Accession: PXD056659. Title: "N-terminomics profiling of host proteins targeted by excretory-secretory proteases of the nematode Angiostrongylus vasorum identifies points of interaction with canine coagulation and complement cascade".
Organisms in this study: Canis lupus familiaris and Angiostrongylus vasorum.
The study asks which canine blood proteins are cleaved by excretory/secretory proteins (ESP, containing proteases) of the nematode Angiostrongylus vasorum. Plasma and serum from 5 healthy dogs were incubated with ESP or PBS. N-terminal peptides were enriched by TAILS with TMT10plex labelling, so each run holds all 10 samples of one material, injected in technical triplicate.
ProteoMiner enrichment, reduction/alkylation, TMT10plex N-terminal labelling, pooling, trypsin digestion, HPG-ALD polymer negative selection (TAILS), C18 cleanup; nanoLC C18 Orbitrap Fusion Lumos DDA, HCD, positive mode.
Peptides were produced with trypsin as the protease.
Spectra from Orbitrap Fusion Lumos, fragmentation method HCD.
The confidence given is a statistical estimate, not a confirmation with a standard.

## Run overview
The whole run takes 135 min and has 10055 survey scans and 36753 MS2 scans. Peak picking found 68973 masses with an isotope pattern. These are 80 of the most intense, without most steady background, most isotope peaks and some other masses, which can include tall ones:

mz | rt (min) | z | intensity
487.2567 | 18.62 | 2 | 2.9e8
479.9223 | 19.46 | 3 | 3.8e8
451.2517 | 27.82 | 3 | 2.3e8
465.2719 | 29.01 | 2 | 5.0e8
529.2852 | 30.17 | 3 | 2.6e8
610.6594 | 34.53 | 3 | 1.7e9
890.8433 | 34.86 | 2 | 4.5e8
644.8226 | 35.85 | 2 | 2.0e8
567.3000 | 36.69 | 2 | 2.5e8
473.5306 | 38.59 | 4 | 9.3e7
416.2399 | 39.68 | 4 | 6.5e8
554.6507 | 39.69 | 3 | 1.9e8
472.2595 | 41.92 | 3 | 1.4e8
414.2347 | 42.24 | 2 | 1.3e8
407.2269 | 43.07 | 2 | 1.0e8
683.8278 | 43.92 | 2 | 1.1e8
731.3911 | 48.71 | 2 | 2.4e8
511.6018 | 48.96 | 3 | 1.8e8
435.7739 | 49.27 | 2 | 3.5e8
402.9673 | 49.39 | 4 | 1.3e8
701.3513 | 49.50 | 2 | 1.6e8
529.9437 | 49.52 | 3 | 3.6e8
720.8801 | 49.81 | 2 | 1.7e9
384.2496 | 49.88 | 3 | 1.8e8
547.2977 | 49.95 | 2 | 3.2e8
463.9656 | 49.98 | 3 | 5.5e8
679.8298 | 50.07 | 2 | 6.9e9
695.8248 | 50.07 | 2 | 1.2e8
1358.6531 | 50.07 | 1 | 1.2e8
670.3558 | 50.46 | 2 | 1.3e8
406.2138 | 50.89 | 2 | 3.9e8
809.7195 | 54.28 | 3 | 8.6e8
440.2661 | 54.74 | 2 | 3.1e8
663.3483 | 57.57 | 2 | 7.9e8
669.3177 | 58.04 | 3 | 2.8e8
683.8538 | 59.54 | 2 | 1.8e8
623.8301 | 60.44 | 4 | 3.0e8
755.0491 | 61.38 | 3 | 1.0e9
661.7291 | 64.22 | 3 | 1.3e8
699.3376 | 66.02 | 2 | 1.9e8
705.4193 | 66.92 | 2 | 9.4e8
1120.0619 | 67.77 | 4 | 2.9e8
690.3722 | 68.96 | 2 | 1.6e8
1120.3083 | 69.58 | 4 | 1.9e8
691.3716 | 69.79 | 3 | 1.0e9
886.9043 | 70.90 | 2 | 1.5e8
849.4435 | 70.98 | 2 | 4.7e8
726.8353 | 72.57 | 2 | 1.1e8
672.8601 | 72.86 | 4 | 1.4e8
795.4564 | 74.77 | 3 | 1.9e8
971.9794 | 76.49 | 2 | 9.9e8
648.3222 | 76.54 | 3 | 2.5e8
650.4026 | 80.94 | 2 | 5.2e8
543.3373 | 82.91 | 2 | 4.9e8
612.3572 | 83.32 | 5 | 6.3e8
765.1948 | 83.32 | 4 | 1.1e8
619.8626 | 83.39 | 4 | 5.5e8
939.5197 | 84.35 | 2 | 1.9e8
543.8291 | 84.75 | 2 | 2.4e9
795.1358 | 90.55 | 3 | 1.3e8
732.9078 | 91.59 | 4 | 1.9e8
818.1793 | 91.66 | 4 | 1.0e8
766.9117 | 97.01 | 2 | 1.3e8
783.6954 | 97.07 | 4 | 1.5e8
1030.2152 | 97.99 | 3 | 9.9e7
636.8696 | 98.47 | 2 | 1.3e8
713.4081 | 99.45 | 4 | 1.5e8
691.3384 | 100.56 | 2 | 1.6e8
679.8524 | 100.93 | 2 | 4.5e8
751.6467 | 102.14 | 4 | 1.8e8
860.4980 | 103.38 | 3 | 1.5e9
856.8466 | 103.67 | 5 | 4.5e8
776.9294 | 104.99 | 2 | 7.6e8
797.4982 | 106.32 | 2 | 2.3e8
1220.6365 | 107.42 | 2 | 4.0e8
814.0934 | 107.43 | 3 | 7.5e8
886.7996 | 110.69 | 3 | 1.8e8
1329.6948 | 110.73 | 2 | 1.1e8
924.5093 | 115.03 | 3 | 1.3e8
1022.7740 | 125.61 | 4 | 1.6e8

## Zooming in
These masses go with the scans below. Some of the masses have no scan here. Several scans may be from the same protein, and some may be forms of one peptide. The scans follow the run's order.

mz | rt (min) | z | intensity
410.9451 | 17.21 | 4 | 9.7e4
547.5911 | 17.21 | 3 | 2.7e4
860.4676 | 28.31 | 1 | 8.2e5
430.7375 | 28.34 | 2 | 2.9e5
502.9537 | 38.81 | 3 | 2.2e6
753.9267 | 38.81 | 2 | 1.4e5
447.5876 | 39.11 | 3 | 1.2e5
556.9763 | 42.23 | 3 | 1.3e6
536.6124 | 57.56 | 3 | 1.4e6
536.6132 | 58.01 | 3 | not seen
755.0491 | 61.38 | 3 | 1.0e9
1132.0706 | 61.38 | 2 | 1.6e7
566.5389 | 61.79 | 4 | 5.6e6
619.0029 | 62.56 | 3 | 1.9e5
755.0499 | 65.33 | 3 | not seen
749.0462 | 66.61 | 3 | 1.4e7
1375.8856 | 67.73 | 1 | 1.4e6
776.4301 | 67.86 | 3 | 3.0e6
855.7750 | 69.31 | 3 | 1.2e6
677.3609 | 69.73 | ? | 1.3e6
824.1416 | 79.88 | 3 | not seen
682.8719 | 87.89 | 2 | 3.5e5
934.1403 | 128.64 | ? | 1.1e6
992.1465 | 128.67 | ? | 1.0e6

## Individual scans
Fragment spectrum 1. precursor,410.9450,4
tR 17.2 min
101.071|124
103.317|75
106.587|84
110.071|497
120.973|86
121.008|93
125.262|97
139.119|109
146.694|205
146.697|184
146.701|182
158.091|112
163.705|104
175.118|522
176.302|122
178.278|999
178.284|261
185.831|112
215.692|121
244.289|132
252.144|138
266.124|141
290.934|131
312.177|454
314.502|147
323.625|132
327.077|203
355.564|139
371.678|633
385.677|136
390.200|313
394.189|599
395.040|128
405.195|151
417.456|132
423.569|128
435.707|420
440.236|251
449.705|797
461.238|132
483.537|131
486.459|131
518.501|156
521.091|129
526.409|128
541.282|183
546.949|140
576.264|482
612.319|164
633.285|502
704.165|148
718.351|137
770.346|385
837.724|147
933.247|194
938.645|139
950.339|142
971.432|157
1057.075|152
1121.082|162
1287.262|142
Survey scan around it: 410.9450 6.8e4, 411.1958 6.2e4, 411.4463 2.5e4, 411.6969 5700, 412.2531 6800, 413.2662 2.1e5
First choice: [TMT6plex]-C[Carbamidomethyl]ADGHQMATQHR (99%)
From: Fibulin-1 (FBLN1, A0A8P0P8W2, Canis lupus)
Labelled peaks:
101.071  imm Q
110.071  imm H
158.091  y1-NH3
175.118  y1
266.124  internal-HQ
312.177  y2
385.677  b5²⁺
390.200  b1
440.236  y3
449.705  b6²⁺
461.238  b2
541.282  y4
576.264  b3
612.319  y5
633.285  b4
770.346  b5

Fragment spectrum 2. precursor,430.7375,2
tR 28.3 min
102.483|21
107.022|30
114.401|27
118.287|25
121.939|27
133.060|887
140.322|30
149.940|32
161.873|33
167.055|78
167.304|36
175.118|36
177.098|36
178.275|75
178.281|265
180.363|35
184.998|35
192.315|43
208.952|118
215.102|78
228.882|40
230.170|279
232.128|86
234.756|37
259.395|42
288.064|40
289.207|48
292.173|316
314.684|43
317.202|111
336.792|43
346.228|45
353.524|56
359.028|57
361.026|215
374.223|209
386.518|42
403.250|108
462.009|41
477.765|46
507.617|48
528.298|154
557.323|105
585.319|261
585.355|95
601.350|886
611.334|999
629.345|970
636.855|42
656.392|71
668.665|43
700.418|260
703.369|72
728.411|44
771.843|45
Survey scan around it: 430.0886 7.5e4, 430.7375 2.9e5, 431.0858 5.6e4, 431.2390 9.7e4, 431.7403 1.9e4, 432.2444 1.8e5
First choice: [TMT6plex]-SGGPTVN (90%)
From: Prothrombin (F2, A0A8C0PX10, Canis lupus)
Labelled peaks:
133.060  y1
215.102  y2-NH3
230.170  cleaved tag
232.128  y2
289.207  a1
317.202  b1
346.228  a2
374.223  b2
403.250  a3
528.298  b4
601.350  a5
611.334  b5-H2O
629.345  b5
700.418  a6
728.411  b6

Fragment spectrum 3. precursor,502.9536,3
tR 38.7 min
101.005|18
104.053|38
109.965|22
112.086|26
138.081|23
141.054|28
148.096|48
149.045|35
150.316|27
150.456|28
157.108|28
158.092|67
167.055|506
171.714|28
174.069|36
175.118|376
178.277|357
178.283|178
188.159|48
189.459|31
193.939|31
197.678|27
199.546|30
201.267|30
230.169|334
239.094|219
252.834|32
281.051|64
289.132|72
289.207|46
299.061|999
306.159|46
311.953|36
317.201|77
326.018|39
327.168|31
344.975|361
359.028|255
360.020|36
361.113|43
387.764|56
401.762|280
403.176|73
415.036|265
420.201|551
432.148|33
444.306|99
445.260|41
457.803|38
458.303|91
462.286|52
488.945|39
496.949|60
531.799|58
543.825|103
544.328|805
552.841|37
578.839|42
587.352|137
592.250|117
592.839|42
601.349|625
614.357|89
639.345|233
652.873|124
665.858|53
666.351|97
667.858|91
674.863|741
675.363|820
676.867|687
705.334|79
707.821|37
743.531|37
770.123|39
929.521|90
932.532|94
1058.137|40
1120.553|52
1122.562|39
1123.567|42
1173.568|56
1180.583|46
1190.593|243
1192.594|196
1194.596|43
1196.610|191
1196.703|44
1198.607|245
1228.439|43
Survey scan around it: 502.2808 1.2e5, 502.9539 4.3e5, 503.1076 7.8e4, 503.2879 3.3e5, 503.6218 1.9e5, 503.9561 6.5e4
First choice: [TMT6plex]-SQK[TMT6plex]IGDNMR (99%)
From: Apolipoprotein A-IV (APOA4, A0A8P0SHW2, Canis lupus)
Labelled peaks:
104.053  imm M
112.086  imm R-NH3
157.108  y1-H2O
158.092  y1-NH3
175.118  y1
230.169  cleaved tag
289.132  y2-NH3
289.207  a1
306.159  y2
317.201  b1
401.762  b3²⁺
403.176  y3-NH3
420.201  y3
445.260  b2
458.303  b4²⁺
496.949  prec-H2O³⁺
531.799  y7²⁺
544.328  b6²⁺
592.250  y5
592.839  b7-NH3²⁺
601.349  b7²⁺
705.334  y6

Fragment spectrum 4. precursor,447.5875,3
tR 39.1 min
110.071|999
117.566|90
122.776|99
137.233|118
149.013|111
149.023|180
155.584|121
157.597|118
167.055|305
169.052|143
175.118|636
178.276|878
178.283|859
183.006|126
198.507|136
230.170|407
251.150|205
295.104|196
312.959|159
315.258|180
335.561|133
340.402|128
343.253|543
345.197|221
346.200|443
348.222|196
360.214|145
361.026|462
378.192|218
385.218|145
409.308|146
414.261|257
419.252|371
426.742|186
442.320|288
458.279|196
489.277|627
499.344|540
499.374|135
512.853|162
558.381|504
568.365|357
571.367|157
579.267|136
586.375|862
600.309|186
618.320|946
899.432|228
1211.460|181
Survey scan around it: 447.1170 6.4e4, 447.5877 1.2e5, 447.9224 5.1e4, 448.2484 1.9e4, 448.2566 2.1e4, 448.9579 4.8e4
First choice: [TMT6plex]-LVGSHESNIR (99%)
From: Fibrinogen gamma chain (FGG, A0A8P0TNR1, Canis lupus)
Labelled peaks:
110.071  imm H
175.118  y1
230.170  cleaved tag
315.258  a1
343.253  b1
378.192  y6²⁺
385.218  y3-NH3
426.742  b6²⁺
442.320  b2
489.277  y4
499.344  b3
558.381  a4
568.365  b4-H2O
586.375  b4
600.309  y5-H2O
618.320  y5
899.432  y8

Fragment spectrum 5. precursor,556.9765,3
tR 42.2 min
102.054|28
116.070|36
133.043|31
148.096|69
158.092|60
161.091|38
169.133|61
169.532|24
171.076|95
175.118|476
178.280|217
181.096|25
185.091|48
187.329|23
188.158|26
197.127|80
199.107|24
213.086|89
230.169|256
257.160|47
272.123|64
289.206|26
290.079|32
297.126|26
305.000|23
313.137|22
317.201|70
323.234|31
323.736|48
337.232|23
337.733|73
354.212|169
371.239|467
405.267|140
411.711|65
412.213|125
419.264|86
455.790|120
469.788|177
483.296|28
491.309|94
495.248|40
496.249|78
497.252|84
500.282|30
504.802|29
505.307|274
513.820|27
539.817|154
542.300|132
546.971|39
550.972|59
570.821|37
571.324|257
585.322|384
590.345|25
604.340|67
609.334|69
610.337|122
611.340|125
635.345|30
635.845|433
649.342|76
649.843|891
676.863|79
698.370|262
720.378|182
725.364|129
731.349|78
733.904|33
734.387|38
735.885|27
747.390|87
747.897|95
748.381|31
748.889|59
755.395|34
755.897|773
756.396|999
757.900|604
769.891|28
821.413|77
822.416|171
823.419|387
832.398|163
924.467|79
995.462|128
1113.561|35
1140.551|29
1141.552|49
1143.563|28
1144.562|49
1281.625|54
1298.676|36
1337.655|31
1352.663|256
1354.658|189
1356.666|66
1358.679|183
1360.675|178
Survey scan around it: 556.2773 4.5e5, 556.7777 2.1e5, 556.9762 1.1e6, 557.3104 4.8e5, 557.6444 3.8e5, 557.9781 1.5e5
First choice: [TMT6plex]-SK[TMT6plex]YTAC[Carbamidomethyl]EPVR (99%)
From: Prothrombin (F2, A0A8C0PX10, Canis lupus)
Labelled peaks:
102.054  imm E
133.043  imm C(cam)
158.092  y1-NH3
175.118  y1
230.169  cleaved tag
257.160  y2-NH3
289.206  a1
317.201  b1
337.733  b2²⁺
354.212  y3-NH3
371.239  y3
419.264  b3²⁺
469.788  b4²⁺
500.282  y4
505.307  b5²⁺
550.972  prec-H2O³⁺
585.322  b6²⁺
649.843  b7²⁺
676.863  y9²⁺
698.370  b8²⁺
731.349  y6
747.897  b9²⁺
832.398  y7
995.462  y8
1298.676  b7

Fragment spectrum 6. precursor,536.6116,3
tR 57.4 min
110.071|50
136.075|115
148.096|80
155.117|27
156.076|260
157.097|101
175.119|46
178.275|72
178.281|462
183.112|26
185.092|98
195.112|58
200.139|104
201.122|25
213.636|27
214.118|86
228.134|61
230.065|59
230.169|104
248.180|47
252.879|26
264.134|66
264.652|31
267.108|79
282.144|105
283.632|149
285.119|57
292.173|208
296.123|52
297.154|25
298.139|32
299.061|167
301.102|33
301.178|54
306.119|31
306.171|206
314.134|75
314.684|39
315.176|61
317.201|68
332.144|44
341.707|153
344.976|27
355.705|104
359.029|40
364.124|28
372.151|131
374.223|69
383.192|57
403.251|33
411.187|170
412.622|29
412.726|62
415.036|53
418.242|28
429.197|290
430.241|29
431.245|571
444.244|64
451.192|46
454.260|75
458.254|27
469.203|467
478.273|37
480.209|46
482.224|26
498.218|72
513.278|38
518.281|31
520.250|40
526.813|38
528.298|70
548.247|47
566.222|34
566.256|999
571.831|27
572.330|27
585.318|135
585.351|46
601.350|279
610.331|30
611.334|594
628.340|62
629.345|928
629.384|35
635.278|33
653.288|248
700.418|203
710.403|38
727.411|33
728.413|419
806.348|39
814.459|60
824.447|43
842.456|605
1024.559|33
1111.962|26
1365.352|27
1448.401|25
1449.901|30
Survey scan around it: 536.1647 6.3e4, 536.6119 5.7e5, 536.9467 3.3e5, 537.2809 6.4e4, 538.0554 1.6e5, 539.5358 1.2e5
Against scan 2, the neutral mass is about 747.35 Da heavier. The peaks in common include that scan's b1, b2, b4, b5 and b6.
First choice: [TMT6plex]-SGGPTVNLSPPSEH (99%)
From: Prothrombin (F2, A0A8C0PX10, Canis lupus)
Labelled peaks:
110.071  imm H
156.076  y1
157.097  internal-SP-CO
183.112  internal-TV-H2O
185.092  internal-SP
195.112  internal-PP
200.139  internal-NL-CO
201.122  internal-TV
214.118  internal-VN
228.134  internal-NL
230.169  cleaved tag
264.134  internal-SPP-H2O
267.108  y2-H2O
282.144  internal-SPP
283.632  y5²⁺
285.119  y2
296.123  internal-PSE-H2O
314.134  internal-PSE
317.201  b1
372.151  y3
374.223  b2
403.251  a3
411.187  internal-PPSE
431.245  b3
451.192  y4-H2O
469.203  y4
528.298  b4
548.247  y5-H2O
566.256  y5
601.350  a5
611.334  b5-H2O
629.345  b5
635.278  y6-H2O
653.288  y6
700.418  a6
710.403  b6-H2O
728.413  b6
814.459  a7
824.447  b7-H2O
842.456  b7
1024.559  b9-H2O

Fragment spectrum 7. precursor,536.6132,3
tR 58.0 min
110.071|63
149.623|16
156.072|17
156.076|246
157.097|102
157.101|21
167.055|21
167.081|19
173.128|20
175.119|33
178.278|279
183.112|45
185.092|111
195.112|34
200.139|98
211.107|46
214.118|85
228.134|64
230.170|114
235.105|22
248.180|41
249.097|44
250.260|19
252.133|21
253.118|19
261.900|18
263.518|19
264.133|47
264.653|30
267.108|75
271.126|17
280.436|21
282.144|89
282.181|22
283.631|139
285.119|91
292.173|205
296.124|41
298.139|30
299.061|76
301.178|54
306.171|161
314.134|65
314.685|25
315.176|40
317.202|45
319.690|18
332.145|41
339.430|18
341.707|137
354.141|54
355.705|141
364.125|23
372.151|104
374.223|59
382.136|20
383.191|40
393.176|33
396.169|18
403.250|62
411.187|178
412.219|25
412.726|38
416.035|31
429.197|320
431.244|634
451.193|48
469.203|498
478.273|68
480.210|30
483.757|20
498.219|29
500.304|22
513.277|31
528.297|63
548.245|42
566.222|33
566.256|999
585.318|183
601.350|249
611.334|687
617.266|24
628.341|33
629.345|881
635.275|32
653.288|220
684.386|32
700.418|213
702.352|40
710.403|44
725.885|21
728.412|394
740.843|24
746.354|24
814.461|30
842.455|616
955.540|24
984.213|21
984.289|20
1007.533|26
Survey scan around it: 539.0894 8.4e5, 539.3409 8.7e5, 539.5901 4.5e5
The same precursor as scan 6. Shared peaks include that scan's b7, y1, y2, y3, y4, y5, y5²⁺ and y6.
First choice: [TMT6plex]-SGGPTVNLSPPSEH (99%)
From: Prothrombin (F2, A0A8C0PX10, Canis lupus)
Labelled peaks:
110.071  imm H
156.076  y1
157.097  internal-SP-CO
167.081  internal-SP-H2O
185.092  internal-SP
195.112  internal-PP
200.139  internal-NL-CO
214.118  internal-VN
228.134  internal-NL
230.170  cleaved tag
235.105  y4²⁺
264.133  internal-SPP-H2O
267.108  y2-H2O
282.144  internal-SPP
283.631  y5²⁺
285.119  y2
296.124  internal-PSE-H2O
314.134  internal-PSE
317.202  b1
354.141  y3-H2O
372.151  y3
374.223  b2
403.250  a3
411.187  internal-PPSE
412.219  internal-PTVN
431.244  b3
451.193  y4-H2O
469.203  y4
500.304  a4
528.297  b4
548.245  y5-H2O
566.256  y5
601.350  a5
611.334  b5-H2O
629.345  b5
635.275  y6-H2O
653.288  y6
700.418  a6
710.403  b6-H2O
728.412  b6
814.461  a7
842.455  b7
955.540  b8

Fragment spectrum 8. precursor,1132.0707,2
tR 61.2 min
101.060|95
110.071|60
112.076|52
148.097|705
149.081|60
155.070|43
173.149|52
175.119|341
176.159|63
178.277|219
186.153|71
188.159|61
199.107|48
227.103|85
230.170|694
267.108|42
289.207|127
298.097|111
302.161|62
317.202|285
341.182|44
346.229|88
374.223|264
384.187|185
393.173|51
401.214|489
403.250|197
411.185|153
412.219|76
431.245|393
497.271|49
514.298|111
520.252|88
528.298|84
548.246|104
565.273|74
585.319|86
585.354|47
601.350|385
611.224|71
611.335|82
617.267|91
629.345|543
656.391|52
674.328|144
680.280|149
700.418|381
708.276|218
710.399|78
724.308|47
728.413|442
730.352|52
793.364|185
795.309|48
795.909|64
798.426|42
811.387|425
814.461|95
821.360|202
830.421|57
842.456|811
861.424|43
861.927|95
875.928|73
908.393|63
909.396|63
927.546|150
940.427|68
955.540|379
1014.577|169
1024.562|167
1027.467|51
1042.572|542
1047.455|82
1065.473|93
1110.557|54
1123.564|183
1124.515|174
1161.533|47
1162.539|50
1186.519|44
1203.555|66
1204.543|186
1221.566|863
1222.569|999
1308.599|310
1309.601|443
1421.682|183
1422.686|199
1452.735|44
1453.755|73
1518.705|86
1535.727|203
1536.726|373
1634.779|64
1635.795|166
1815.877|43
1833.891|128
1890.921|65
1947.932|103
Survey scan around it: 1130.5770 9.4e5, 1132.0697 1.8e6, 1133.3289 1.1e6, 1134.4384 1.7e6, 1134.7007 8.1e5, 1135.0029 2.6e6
Against scan 7, this peptide measures about 655.31 Da heavier. Recurring here: that scan's b1, b2, b3, b4, b5, b6, b7 and b8. Shifted by that mass: scan 7's y1 to 811.387 (y6 here), y2 to 940.427 (y7 here), y3 to 1027.467 (y8 here), y4 to 1124.515 (y9 here), y5 to 1221.566 (y10 here).
First choice: [TMT6plex]-SGGPTVNLSPPSEHC[Carbamidomethyl]IPER (99%)
From: Prothrombin (F2, A0A8C0PX10, Canis lupus)
Labelled peaks:
110.071  imm H
175.119  y1
199.107  internal-PT
227.103  internal-PE
230.170  cleaved tag
267.108  internal-EH
289.207  a1
298.097  internal-HC[Carbamidomethyl]
317.202  b1
346.229  a2
374.223  b2
384.187  y3-NH3
401.214  y3
403.250  a3
411.185  internal-PPSE
412.219  internal-PTVN
431.245  b3
497.271  y4-NH3
514.298  y4
528.298  b4
548.246  internal-PPSEH
601.350  a5
611.224  internal-PSEHC[Carbamidomethyl]
611.335  b5-H2O
629.345  b5
674.328  y5
700.418  a6
708.276  internal-PPSEHC[Carbamidomethyl]
710.399  b6-H2O
724.308  internal-PSEHC[Carbamidomethyl]I
728.413  b6
811.387  y6
814.461  a7
842.456  b7
927.546  a8
940.427  y7
955.540  b8
1014.577  a9
1024.562  b9-H2O
1027.467  y8
1042.572  b9
1123.564  prec-NH3²⁺
1124.515  y9
1203.555  y10-H2O
1204.543  y10-NH3
1221.566  y10
1222.569  y10 iso1
1308.599  y11
1309.601  y11 iso1
1421.682  y12
1422.686  y12 iso1
1518.705  y13-NH3
1535.727  y13
1536.726  y13 iso1
1815.877  y16-NH3

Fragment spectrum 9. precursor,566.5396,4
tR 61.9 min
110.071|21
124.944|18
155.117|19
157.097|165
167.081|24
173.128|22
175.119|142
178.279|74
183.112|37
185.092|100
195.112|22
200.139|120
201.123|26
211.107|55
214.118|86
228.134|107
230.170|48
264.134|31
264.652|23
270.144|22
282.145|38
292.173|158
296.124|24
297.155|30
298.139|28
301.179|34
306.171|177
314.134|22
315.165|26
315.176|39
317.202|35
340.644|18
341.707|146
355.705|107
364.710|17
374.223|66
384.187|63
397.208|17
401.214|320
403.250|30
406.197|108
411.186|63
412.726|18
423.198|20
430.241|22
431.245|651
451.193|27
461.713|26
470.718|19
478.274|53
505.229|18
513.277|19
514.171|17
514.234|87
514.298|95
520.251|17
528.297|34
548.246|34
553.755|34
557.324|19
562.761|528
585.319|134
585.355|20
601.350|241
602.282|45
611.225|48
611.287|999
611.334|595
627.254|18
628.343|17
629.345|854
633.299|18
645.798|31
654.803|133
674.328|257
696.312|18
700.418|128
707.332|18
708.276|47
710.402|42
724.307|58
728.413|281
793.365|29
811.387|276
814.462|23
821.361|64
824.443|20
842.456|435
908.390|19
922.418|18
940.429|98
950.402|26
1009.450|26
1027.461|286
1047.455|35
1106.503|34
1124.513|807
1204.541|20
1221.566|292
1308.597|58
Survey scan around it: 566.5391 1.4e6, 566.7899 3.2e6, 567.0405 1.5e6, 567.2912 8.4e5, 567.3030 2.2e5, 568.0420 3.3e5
Same neutral mass as scan 8, at another charge. Recurring here: that scan's y4, y5, y6, y7, y8, y9, y10 and y11.
First choice: [TMT6plex]-SGGPTVNLSPPSEHC[Carbamidomethyl]IPER (99%)
From: Prothrombin (F2, A0A8C0PX10, Canis lupus)
Labelled peaks:
110.071  imm H
157.097  internal-SP-CO
167.081  internal-SP-H2O
173.128  internal-TV-CO
175.119  y1
183.112  internal-TV-H2O
185.092  internal-SP
195.112  internal-PP
200.139  internal-NL-CO
201.123  internal-TV
214.118  internal-VN
228.134  internal-NL
230.170  cleaved tag
264.134  internal-SPP-H2O
282.145  internal-SPP
296.124  internal-PSE-H2O
297.155  internal-TVN-H2O
314.134  internal-PSE
315.165  internal-TVN
317.202  b1
374.223  b2
384.187  y3-NH3
401.214  y3
403.250  a3
406.197  y6²⁺
411.186  internal-PPSE
431.245  b3
451.193  internal-PSEH
461.713  y7-H2O²⁺
470.718  y7²⁺
505.229  y8-H2O²⁺
514.171  internal-SEHC[Carbamidomethyl]
514.234  y8²⁺
514.298  y4
528.297  b4
548.246  internal-PPSEH
553.755  y9-H2O²⁺
562.761  y9²⁺
601.350  a5
602.282  y10-H2O²⁺
611.225  internal-PSEHC[Carbamidomethyl]
611.287  y10²⁺
611.334  b5-H2O
629.345  b5
645.798  y11-H2O²⁺
654.803  y11²⁺
674.328  y5
700.418  a6
708.276  internal-PPSEHC[Carbamidomethyl]
710.402  b6-H2O
724.307  internal-PSEHC[Carbamidomethyl]I
728.413  b6
811.387  y6
814.462  a7
824.443  b7-H2O
842.456  b7
922.418  y7-H2O
940.429  y7
1009.450  y8-H2O
1027.461  y8
1106.503  y9-H2O
1124.513  y9
1204.541  y10-NH3
1221.566  y10
1308.597  y11

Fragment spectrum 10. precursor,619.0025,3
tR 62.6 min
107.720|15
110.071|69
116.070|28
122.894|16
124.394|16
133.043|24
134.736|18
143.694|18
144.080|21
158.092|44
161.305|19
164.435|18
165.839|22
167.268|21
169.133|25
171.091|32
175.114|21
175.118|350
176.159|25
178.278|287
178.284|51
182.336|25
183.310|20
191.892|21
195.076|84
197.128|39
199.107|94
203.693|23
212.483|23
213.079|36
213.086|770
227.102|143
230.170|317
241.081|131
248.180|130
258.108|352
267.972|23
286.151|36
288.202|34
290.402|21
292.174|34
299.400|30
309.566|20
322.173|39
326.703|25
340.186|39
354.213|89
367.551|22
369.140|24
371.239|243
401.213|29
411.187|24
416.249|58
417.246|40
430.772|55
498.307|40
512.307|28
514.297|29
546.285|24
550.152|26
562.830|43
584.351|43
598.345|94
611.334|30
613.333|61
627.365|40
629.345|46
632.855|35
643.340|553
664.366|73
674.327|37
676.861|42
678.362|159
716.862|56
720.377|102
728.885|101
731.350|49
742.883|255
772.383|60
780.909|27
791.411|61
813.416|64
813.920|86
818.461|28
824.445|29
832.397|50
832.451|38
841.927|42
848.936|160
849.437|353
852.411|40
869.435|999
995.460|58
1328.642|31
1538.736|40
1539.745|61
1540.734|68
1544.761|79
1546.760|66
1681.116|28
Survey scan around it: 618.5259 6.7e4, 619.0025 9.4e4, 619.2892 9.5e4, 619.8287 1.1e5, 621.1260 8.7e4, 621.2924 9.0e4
Relative to scan 5, the neutral mass is about 186.08 Da heavier. Shared peaks include that scan's y1, y3, y6, y7, y8 and y9²⁺. Moved by the same mass, divided by the ion's charge: scan 5's b2²⁺ to 430.772 (b3²⁺ here), b3²⁺ to 512.307 (b4²⁺ here), b4²⁺ to 562.830 (b5²⁺ here), b5²⁺ to 598.345 (b6²⁺ here), b6²⁺ to 678.362 (b7²⁺ here).
First choice: [TMT6plex]-WSK[TMT6plex]YTAC[Carbamidomethyl]EPVR (99%)
From: Prothrombin (F2, A0A8C0PX10, Canis lupus)
Labelled peaks:
133.043  imm C(cam)
158.092  y1-NH3
175.118  y1
230.170  cleaved tag
354.213  y3-NH3
371.239  y3
416.249  b1
430.772  b3²⁺
512.307  b4²⁺
562.830  b5²⁺
598.345  b6²⁺
676.861  y9²⁺
678.362  b7²⁺
720.377  y10²⁺
731.350  y6
742.883  b8²⁺
791.411  b9²⁺
832.397  y7
995.460  y8

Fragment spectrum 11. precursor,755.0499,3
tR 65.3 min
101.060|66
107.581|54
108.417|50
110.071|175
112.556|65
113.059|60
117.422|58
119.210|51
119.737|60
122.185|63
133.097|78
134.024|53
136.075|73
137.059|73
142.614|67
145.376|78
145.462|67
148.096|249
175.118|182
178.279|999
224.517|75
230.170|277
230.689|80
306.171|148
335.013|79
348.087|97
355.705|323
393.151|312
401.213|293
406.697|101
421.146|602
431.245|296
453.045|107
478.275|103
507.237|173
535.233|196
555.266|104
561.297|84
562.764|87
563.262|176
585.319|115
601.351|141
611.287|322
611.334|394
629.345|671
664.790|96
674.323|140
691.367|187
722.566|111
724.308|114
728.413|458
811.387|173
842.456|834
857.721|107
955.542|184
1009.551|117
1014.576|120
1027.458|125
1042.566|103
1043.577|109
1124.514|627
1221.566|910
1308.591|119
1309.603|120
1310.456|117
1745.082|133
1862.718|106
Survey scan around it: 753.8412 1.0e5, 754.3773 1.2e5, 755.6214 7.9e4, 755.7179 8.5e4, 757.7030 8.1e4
The same neutral mass as scan 8, at another charge, but 4 min later. Shared peaks include that scan's y1, y3, y5, y6, y8, y9, y10 and y11.
First choice: [TMT6plex]-SGGPTVNLSPPSEHC[Carbamidomethyl]IPER (99%)
From: Prothrombin (F2, A0A8C0PX10, Canis lupus)
Labelled peaks:
110.071  imm H
175.118  y1
230.170  cleaved tag
401.213  y3
431.245  b3
562.764  y9²⁺
601.351  a5
611.287  y10²⁺
611.334  b5-H2O
629.345  b5
674.323  y5
724.308  internal-PSEHC[Carbamidomethyl]I
728.413  b6
811.387  y6
842.456  b7
955.542  b8
1014.576  a9
1027.458  y8
1042.566  b9
1043.577  b9 iso1
1124.514  y9
1221.566  y10
1308.591  y11
1309.603  y11 iso1

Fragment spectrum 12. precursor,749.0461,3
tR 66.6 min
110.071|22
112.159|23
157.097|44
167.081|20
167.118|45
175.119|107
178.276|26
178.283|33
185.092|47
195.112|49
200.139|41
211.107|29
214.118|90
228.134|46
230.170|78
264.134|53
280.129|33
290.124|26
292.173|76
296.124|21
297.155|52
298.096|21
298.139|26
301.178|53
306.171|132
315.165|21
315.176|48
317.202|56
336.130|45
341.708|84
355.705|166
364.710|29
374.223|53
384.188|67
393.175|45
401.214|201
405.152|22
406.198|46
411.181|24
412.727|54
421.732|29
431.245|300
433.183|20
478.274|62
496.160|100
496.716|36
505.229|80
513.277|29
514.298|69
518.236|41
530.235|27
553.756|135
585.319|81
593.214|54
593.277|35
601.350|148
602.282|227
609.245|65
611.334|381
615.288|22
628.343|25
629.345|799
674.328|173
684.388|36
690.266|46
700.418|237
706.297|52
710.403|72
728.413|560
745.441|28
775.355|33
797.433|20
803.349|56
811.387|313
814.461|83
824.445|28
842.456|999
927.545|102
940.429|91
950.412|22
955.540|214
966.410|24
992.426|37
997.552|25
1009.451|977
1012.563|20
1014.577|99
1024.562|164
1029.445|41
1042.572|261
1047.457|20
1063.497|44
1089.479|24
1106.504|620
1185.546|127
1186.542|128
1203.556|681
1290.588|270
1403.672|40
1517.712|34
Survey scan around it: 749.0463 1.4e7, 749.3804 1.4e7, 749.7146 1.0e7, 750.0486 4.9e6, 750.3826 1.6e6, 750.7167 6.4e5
Relative to scan 8, the neutral mass is about 18.01 Da lighter. Shared peaks include that scan's b8, b9, y1, y3, y4, y5, y6 and y7. Moved by the same mass: that scan's y8 to 1009.451, y9 to 1106.504, y10 to 1203.556, y11 to 1290.588, y12 to 1403.672.
First choice: [TMT6plex]-SGGPTVNLSPPS[Dehydrated]EHC[Carbamidomethyl]IPER (90%)
From: Prothrombin (F2, A0A8C0PX10, Canis lupus)
Labelled peaks:
110.071  imm H
157.097  internal-SP-CO
167.081  internal-PS[Dehydrated]
167.118  internal-PP-CO
175.119  y1
185.092  internal-SP
195.112  internal-PP
200.139  internal-NL-CO
214.118  internal-VN
228.134  internal-NL
230.170  cleaved tag
264.134  internal-PPS[Dehydrated]
296.124  internal-PS[Dehydrated]E
297.155  internal-TVN-H2O
298.096  internal-HC[Carbamidomethyl]
315.165  internal-TVN
317.202  b1
336.130  internal-S[Dehydrated]EH
374.223  b2
384.188  y3-NH3
393.175  internal-PPS[Dehydrated]E
401.214  y3
406.198  y6²⁺
411.181  internal-HC[Carbamidomethyl]I
431.245  b3
433.183  internal-PS[Dehydrated]EH
496.160  internal-S[Dehydrated]EHC[Carbamidomethyl]
496.716  y8-NH3²⁺
505.229  y8²⁺
514.298  y4
530.235  internal-PPS[Dehydrated]EH
553.756  y9²⁺
593.214  internal-PS[Dehydrated]EHC[Carbamidomethyl]
593.277  y10-H2O²⁺
601.350  a5
602.282  y10²⁺
611.334  b5-H2O
629.345  b5
674.328  y5
690.266  internal-PPS[Dehydrated]EHC[Carbamidomethyl]
700.418  a6
706.297  internal-PS[Dehydrated]EHC[Carbamidomethyl]I
710.403  b6-H2O
728.413  b6
811.387  y6
814.461  a7
824.445  b7-H2O
842.456  b7
927.545  a8
940.429  y7
955.540  b8
992.426  y8-NH3
1009.451  y8
1014.577  a9
1024.562  b9-H2O
1042.572  b9
1089.479  y9-NH3
1106.504  y9
1185.546  y10-H2O
1186.542  y10-H2O iso1
1203.556  y10
1290.588  y11
1403.672  y12
1517.712  y13

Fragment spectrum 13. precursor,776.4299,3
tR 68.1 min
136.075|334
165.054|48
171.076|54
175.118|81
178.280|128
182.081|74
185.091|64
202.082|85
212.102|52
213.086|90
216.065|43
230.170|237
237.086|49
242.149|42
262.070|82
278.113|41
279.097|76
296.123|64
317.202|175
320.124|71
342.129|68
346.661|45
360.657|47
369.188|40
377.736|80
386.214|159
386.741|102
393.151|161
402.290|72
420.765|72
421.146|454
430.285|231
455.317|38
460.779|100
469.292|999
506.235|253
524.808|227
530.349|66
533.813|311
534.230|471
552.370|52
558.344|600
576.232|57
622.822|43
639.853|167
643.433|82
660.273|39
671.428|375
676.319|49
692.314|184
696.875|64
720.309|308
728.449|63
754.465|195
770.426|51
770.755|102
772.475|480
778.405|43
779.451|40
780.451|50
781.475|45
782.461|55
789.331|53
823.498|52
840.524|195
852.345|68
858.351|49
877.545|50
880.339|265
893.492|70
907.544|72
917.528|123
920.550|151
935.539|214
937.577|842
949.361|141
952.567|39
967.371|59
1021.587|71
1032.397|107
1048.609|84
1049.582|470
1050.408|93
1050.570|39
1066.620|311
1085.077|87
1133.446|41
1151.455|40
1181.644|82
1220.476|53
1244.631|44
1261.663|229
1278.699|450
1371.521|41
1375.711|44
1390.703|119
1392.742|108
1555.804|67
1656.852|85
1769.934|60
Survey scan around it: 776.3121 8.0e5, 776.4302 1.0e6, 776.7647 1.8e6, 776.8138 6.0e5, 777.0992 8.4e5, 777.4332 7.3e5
First choice: [TMT6plex]-SIQITYNPDEPPK[TMT6plex]PNR (99%)
From: Fibrinogen gamma chain (FGG, A0A8P0TNR1, Canis lupus)
Labelled peaks:
136.075  imm Y
175.118  y1
185.091  internal-PD-CO
212.102  internal-NP
213.086  internal-PD
230.170  cleaved tag
242.149  internal-IQ
278.113  internal-YN
317.202  b1
342.129  internal-PDE
369.188  y3-NH3
386.214  y3
402.290  a2
420.765  y5²⁺
430.285  b2
455.317  internal-PK[TMT6plex]
460.779  y6-NH3²⁺
469.292  y6²⁺
524.808  y7-H2O²⁺
530.349  a3
533.813  y7²⁺
552.370  internal-PPK[TMT6plex]
558.344  b3
639.853  y9²⁺
643.433  a4
671.428  b4
696.875  y10²⁺
754.465  b5-H2O
770.426  prec-H2O³⁺
770.755  prec-NH3³⁺
772.475  b5
778.405  y11²⁺
823.498  y5-NH3
840.524  y5
893.492  internal-PDEPPK[TMT6plex]
907.544  a6
917.528  b6-H2O
920.550  y6-NH3
935.539  b6
937.577  y6
1021.587  a7
1048.609  y7-H2O
1049.582  b7
1066.620  y7
1181.644  y8
1244.631  b9-NH3
1261.663  b9
1278.699  y9
1375.711  y10-NH3
1390.703  b10
1392.742  y10
1555.804  y11
1656.852  y12
1769.934  y13

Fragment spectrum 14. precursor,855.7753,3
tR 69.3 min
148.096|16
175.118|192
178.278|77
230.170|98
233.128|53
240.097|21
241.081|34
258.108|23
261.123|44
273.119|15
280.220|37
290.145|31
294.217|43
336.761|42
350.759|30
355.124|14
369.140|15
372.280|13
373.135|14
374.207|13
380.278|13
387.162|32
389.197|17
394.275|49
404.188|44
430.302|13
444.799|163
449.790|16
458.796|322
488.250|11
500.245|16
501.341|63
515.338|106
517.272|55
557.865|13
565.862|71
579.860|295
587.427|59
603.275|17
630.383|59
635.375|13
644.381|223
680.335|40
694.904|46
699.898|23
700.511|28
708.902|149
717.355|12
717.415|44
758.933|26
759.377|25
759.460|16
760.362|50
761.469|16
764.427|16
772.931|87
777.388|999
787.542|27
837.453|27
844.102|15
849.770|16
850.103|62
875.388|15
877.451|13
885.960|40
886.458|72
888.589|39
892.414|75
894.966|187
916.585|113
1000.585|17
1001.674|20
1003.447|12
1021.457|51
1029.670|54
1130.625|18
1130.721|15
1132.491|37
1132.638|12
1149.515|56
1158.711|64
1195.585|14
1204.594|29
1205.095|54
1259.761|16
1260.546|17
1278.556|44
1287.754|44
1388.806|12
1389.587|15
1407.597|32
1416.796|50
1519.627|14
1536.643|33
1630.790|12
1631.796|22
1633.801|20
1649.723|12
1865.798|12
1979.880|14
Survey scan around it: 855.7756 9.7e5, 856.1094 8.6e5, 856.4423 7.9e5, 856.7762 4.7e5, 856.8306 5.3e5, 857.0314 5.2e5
First choice: [TMT6plex]-K[TMT6plex]ISEIEEEQEDPYLNDR (99%)
From: Fibulin-1 (FBLN1, A0A8P0P8W2, Canis lupus)
Labelled peaks:
175.118  y1
230.170  cleaved tag
233.128  internal-PY-CO
240.097  internal-EQ-H2O
258.108  internal-EQ
261.123  internal-PY
273.119  y2-NH3
290.145  y2
294.217  b1²⁺
350.759  b2²⁺
355.124  internal-QED-H2O
373.135  internal-QED
374.207  internal-PYL
387.162  y3-NH3
389.197  y6²⁺
394.275  b3²⁺
404.188  y3
449.790  b4-H2O²⁺
458.796  b4²⁺
488.250  internal-PYLN
500.245  y4-NH3
515.338  b5²⁺
517.272  y4
579.860  b6²⁺
587.427  b1
603.275  internal-PYLND
635.375  b7-H2O²⁺
644.381  b7²⁺
680.335  y5
699.898  b8-H2O²⁺
700.511  b2
708.902  b8²⁺
759.377  y6-H2O
760.362  y6-NH3
772.931  b9²⁺
777.388  y6
787.542  b3
837.453  b10²⁺
849.770  prec-H2O³⁺
850.103  prec-NH3³⁺
875.388  y7-NH3
885.960  b11-H2O²⁺
886.458  b11-NH3²⁺
888.589  a4
892.414  y7
894.966  b11²⁺
916.585  b4
1001.674  a5
1003.447  y8-H2O
1021.457  y8
1029.670  b5
1130.721  a6
1132.491  y9-NH3
1149.515  y9
1158.711  b6
1259.761  a7
1260.546  y10-H2O
1278.556  y10
1287.754  b7
1388.806  a8
1389.587  y11-H2O
1407.597  y11
1416.796  b8
1519.627  y12-NH3
1536.643  y12
1649.723  y13
1865.798  y15

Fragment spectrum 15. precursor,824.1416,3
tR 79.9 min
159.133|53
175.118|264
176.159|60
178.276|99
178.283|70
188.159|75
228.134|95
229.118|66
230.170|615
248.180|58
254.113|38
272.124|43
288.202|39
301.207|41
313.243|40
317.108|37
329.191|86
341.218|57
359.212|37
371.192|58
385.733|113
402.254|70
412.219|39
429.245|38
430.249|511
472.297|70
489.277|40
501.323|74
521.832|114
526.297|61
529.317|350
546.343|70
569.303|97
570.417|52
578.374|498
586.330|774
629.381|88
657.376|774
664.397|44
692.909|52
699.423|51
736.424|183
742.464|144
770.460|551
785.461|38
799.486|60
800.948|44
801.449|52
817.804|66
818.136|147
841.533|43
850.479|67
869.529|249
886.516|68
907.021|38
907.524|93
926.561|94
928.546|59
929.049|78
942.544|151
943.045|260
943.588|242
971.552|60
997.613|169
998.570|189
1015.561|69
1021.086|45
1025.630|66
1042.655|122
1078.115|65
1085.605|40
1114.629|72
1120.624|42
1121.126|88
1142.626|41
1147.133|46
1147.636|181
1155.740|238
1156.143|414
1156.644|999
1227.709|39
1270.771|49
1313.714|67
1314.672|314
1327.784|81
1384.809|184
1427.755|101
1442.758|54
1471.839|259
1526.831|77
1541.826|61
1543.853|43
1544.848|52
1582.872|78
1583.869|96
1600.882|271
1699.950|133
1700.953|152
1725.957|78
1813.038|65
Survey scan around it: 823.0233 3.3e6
First choice: unknown

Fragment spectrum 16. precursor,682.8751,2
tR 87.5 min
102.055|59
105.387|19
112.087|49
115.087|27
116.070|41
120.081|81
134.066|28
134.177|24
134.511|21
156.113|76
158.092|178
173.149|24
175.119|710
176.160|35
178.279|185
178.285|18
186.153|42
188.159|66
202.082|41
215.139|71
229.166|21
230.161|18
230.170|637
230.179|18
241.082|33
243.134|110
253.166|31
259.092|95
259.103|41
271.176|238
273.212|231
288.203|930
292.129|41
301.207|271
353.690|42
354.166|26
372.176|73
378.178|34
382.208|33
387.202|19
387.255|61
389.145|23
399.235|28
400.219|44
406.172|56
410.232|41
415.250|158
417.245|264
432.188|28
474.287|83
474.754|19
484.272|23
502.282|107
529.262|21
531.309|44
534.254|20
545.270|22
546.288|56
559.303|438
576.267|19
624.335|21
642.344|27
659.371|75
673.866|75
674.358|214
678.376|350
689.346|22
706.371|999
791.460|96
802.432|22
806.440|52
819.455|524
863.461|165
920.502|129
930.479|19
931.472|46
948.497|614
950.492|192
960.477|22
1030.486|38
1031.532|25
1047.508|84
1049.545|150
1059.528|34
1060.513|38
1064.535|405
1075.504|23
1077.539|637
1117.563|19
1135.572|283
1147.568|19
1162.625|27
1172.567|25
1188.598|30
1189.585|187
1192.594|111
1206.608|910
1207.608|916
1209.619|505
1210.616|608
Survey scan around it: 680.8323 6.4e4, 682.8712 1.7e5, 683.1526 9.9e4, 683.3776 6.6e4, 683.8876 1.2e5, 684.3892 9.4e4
First choice: [TMT6plex]-ANSGFLEELR (99%)
From: Prothrombin (F2, A0A8C0PX10, Canis lupus)
Labelled peaks:
102.055  imm E
112.087  imm R-NH3
120.081  imm F
158.092  y1-NH3
175.119  y1
202.082  internal-NS
215.139  internal-LE-CO
230.170  cleaved tag
241.082  internal-EE-H2O
243.134  internal-LE
259.092  internal-EE
259.103  internal-NSG
271.176  y2-NH3
273.212  a1
288.203  y2
292.129  internal-SGF
301.207  b1
354.166  internal-LEE-H2O
372.176  internal-LEE
387.255  a2
399.235  y3-H2O
400.219  y3-NH3
406.172  internal-NSGF
415.250  b2
417.245  y3
474.287  a3
484.272  b3-H2O
502.282  b3
529.262  y4-NH3
531.309  a4
546.288  y4
559.303  b4
642.344  y5-NH3
659.371  y5
673.866  prec-H2O²⁺
674.358  prec-NH3²⁺
678.376  a5
689.346  b5-NH3
706.371  b5
791.460  a6
802.432  b6-NH3
806.440  y6
819.455  b6
863.461  y7
920.502  a7
930.479  b7-H2O
931.472  b7-NH3
948.497  b7
950.492  y8
1047.508  y9-NH3
1049.545  a8
1059.528  b8-H2O
1060.513  b8-NH3
1064.535  y9
1077.539  b8

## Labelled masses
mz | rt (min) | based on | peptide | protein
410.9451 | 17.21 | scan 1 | [TMT6plex]-C[Carbamidomethyl]ADGHQMATQHR | FBLN1
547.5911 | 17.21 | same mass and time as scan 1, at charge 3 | [TMT6plex]-C[Carbamidomethyl]ADGHQMATQHR | FBLN1
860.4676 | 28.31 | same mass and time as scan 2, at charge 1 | [TMT6plex]-SGGPTVN | Prothrombin (A0A8C0PX10)
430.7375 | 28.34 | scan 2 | [TMT6plex]-SGGPTVN | Prothrombin (A0A8C0PX10)
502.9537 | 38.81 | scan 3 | [TMT6plex]-SQK[TMT6plex]IGDNMR | APOA4
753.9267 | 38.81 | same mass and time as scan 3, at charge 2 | [TMT6plex]-SQK[TMT6plex]IGDNMR | APOA4
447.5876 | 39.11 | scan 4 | [TMT6plex]-LVGSHESNIR | FGG
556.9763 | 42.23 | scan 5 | [TMT6plex]-SK[TMT6plex]YTAC[Carbamidomethyl]EPVR | Prothrombin (A0A8C0PX10)
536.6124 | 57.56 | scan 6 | [TMT6plex]-SGGPTVNLSPPSEH | Prothrombin (A0A8C0PX10)
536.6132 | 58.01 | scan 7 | [TMT6plex]-SGGPTVNLSPPSEH | Prothrombin (A0A8C0PX10)
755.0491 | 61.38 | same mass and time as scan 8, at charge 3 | [TMT6plex]-SGGPTVNLSPPSEHC[Carbamidomethyl]IPER | Prothrombin (A0A8C0PX10)
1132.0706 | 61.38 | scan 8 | [TMT6plex]-SGGPTVNLSPPSEHC[Carbamidomethyl]IPER | Prothrombin (A0A8C0PX10)
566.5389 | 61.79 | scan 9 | [TMT6plex]-SGGPTVNLSPPSEHC[Carbamidomethyl]IPER | Prothrombin (A0A8C0PX10)
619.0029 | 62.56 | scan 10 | [TMT6plex]-WSK[TMT6plex]YTAC[Carbamidomethyl]EPVR | Prothrombin (A0A8C0PX10)
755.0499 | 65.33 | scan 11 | [TMT6plex]-SGGPTVNLSPPSEHC[Carbamidomethyl]IPER | Prothrombin (A0A8C0PX10)
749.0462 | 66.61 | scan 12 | [TMT6plex]-SGGPTVNLSPPS[Dehydrated]EHC[Carbamidomethyl]IPER | Prothrombin (A0A8C0PX10)
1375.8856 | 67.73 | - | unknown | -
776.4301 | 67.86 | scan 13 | [TMT6plex]-SIQITYNPDEPPK[TMT6plex]PNR | FGG
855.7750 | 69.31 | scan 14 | [TMT6plex]-K[TMT6plex]ISEIEEEQEDPYLNDR | FBLN1
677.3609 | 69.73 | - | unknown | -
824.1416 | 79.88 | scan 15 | unknown | -
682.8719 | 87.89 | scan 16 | [TMT6plex]-ANSGFLEELR | Prothrombin (A0A8C0PX10)
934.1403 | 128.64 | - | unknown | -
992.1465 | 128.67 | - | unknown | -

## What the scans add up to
- Scans 1 and 14: 2 peptides of Fibulin-1 (FBLN1, A0A8P0P8W2, Canis lupus). These scans cover residues 93-104 and 222-238 of its 762 residues.
- Scans 2, 5, 6, 7, 8, 9, 10, 11, 12 and 16: 6 peptides of Prothrombin (F2, A0A8C0PX10, Canis lupus). These scans cover residues 42-51, 83-93 and 199-217 of its 621 residues.
- Scans 4 and 13: 2 peptides of Fibrinogen gamma chain (FGG, A0A8P0TNR1, Canis lupus). These scans cover residues 89-104 and 125-134 of its 445 residues.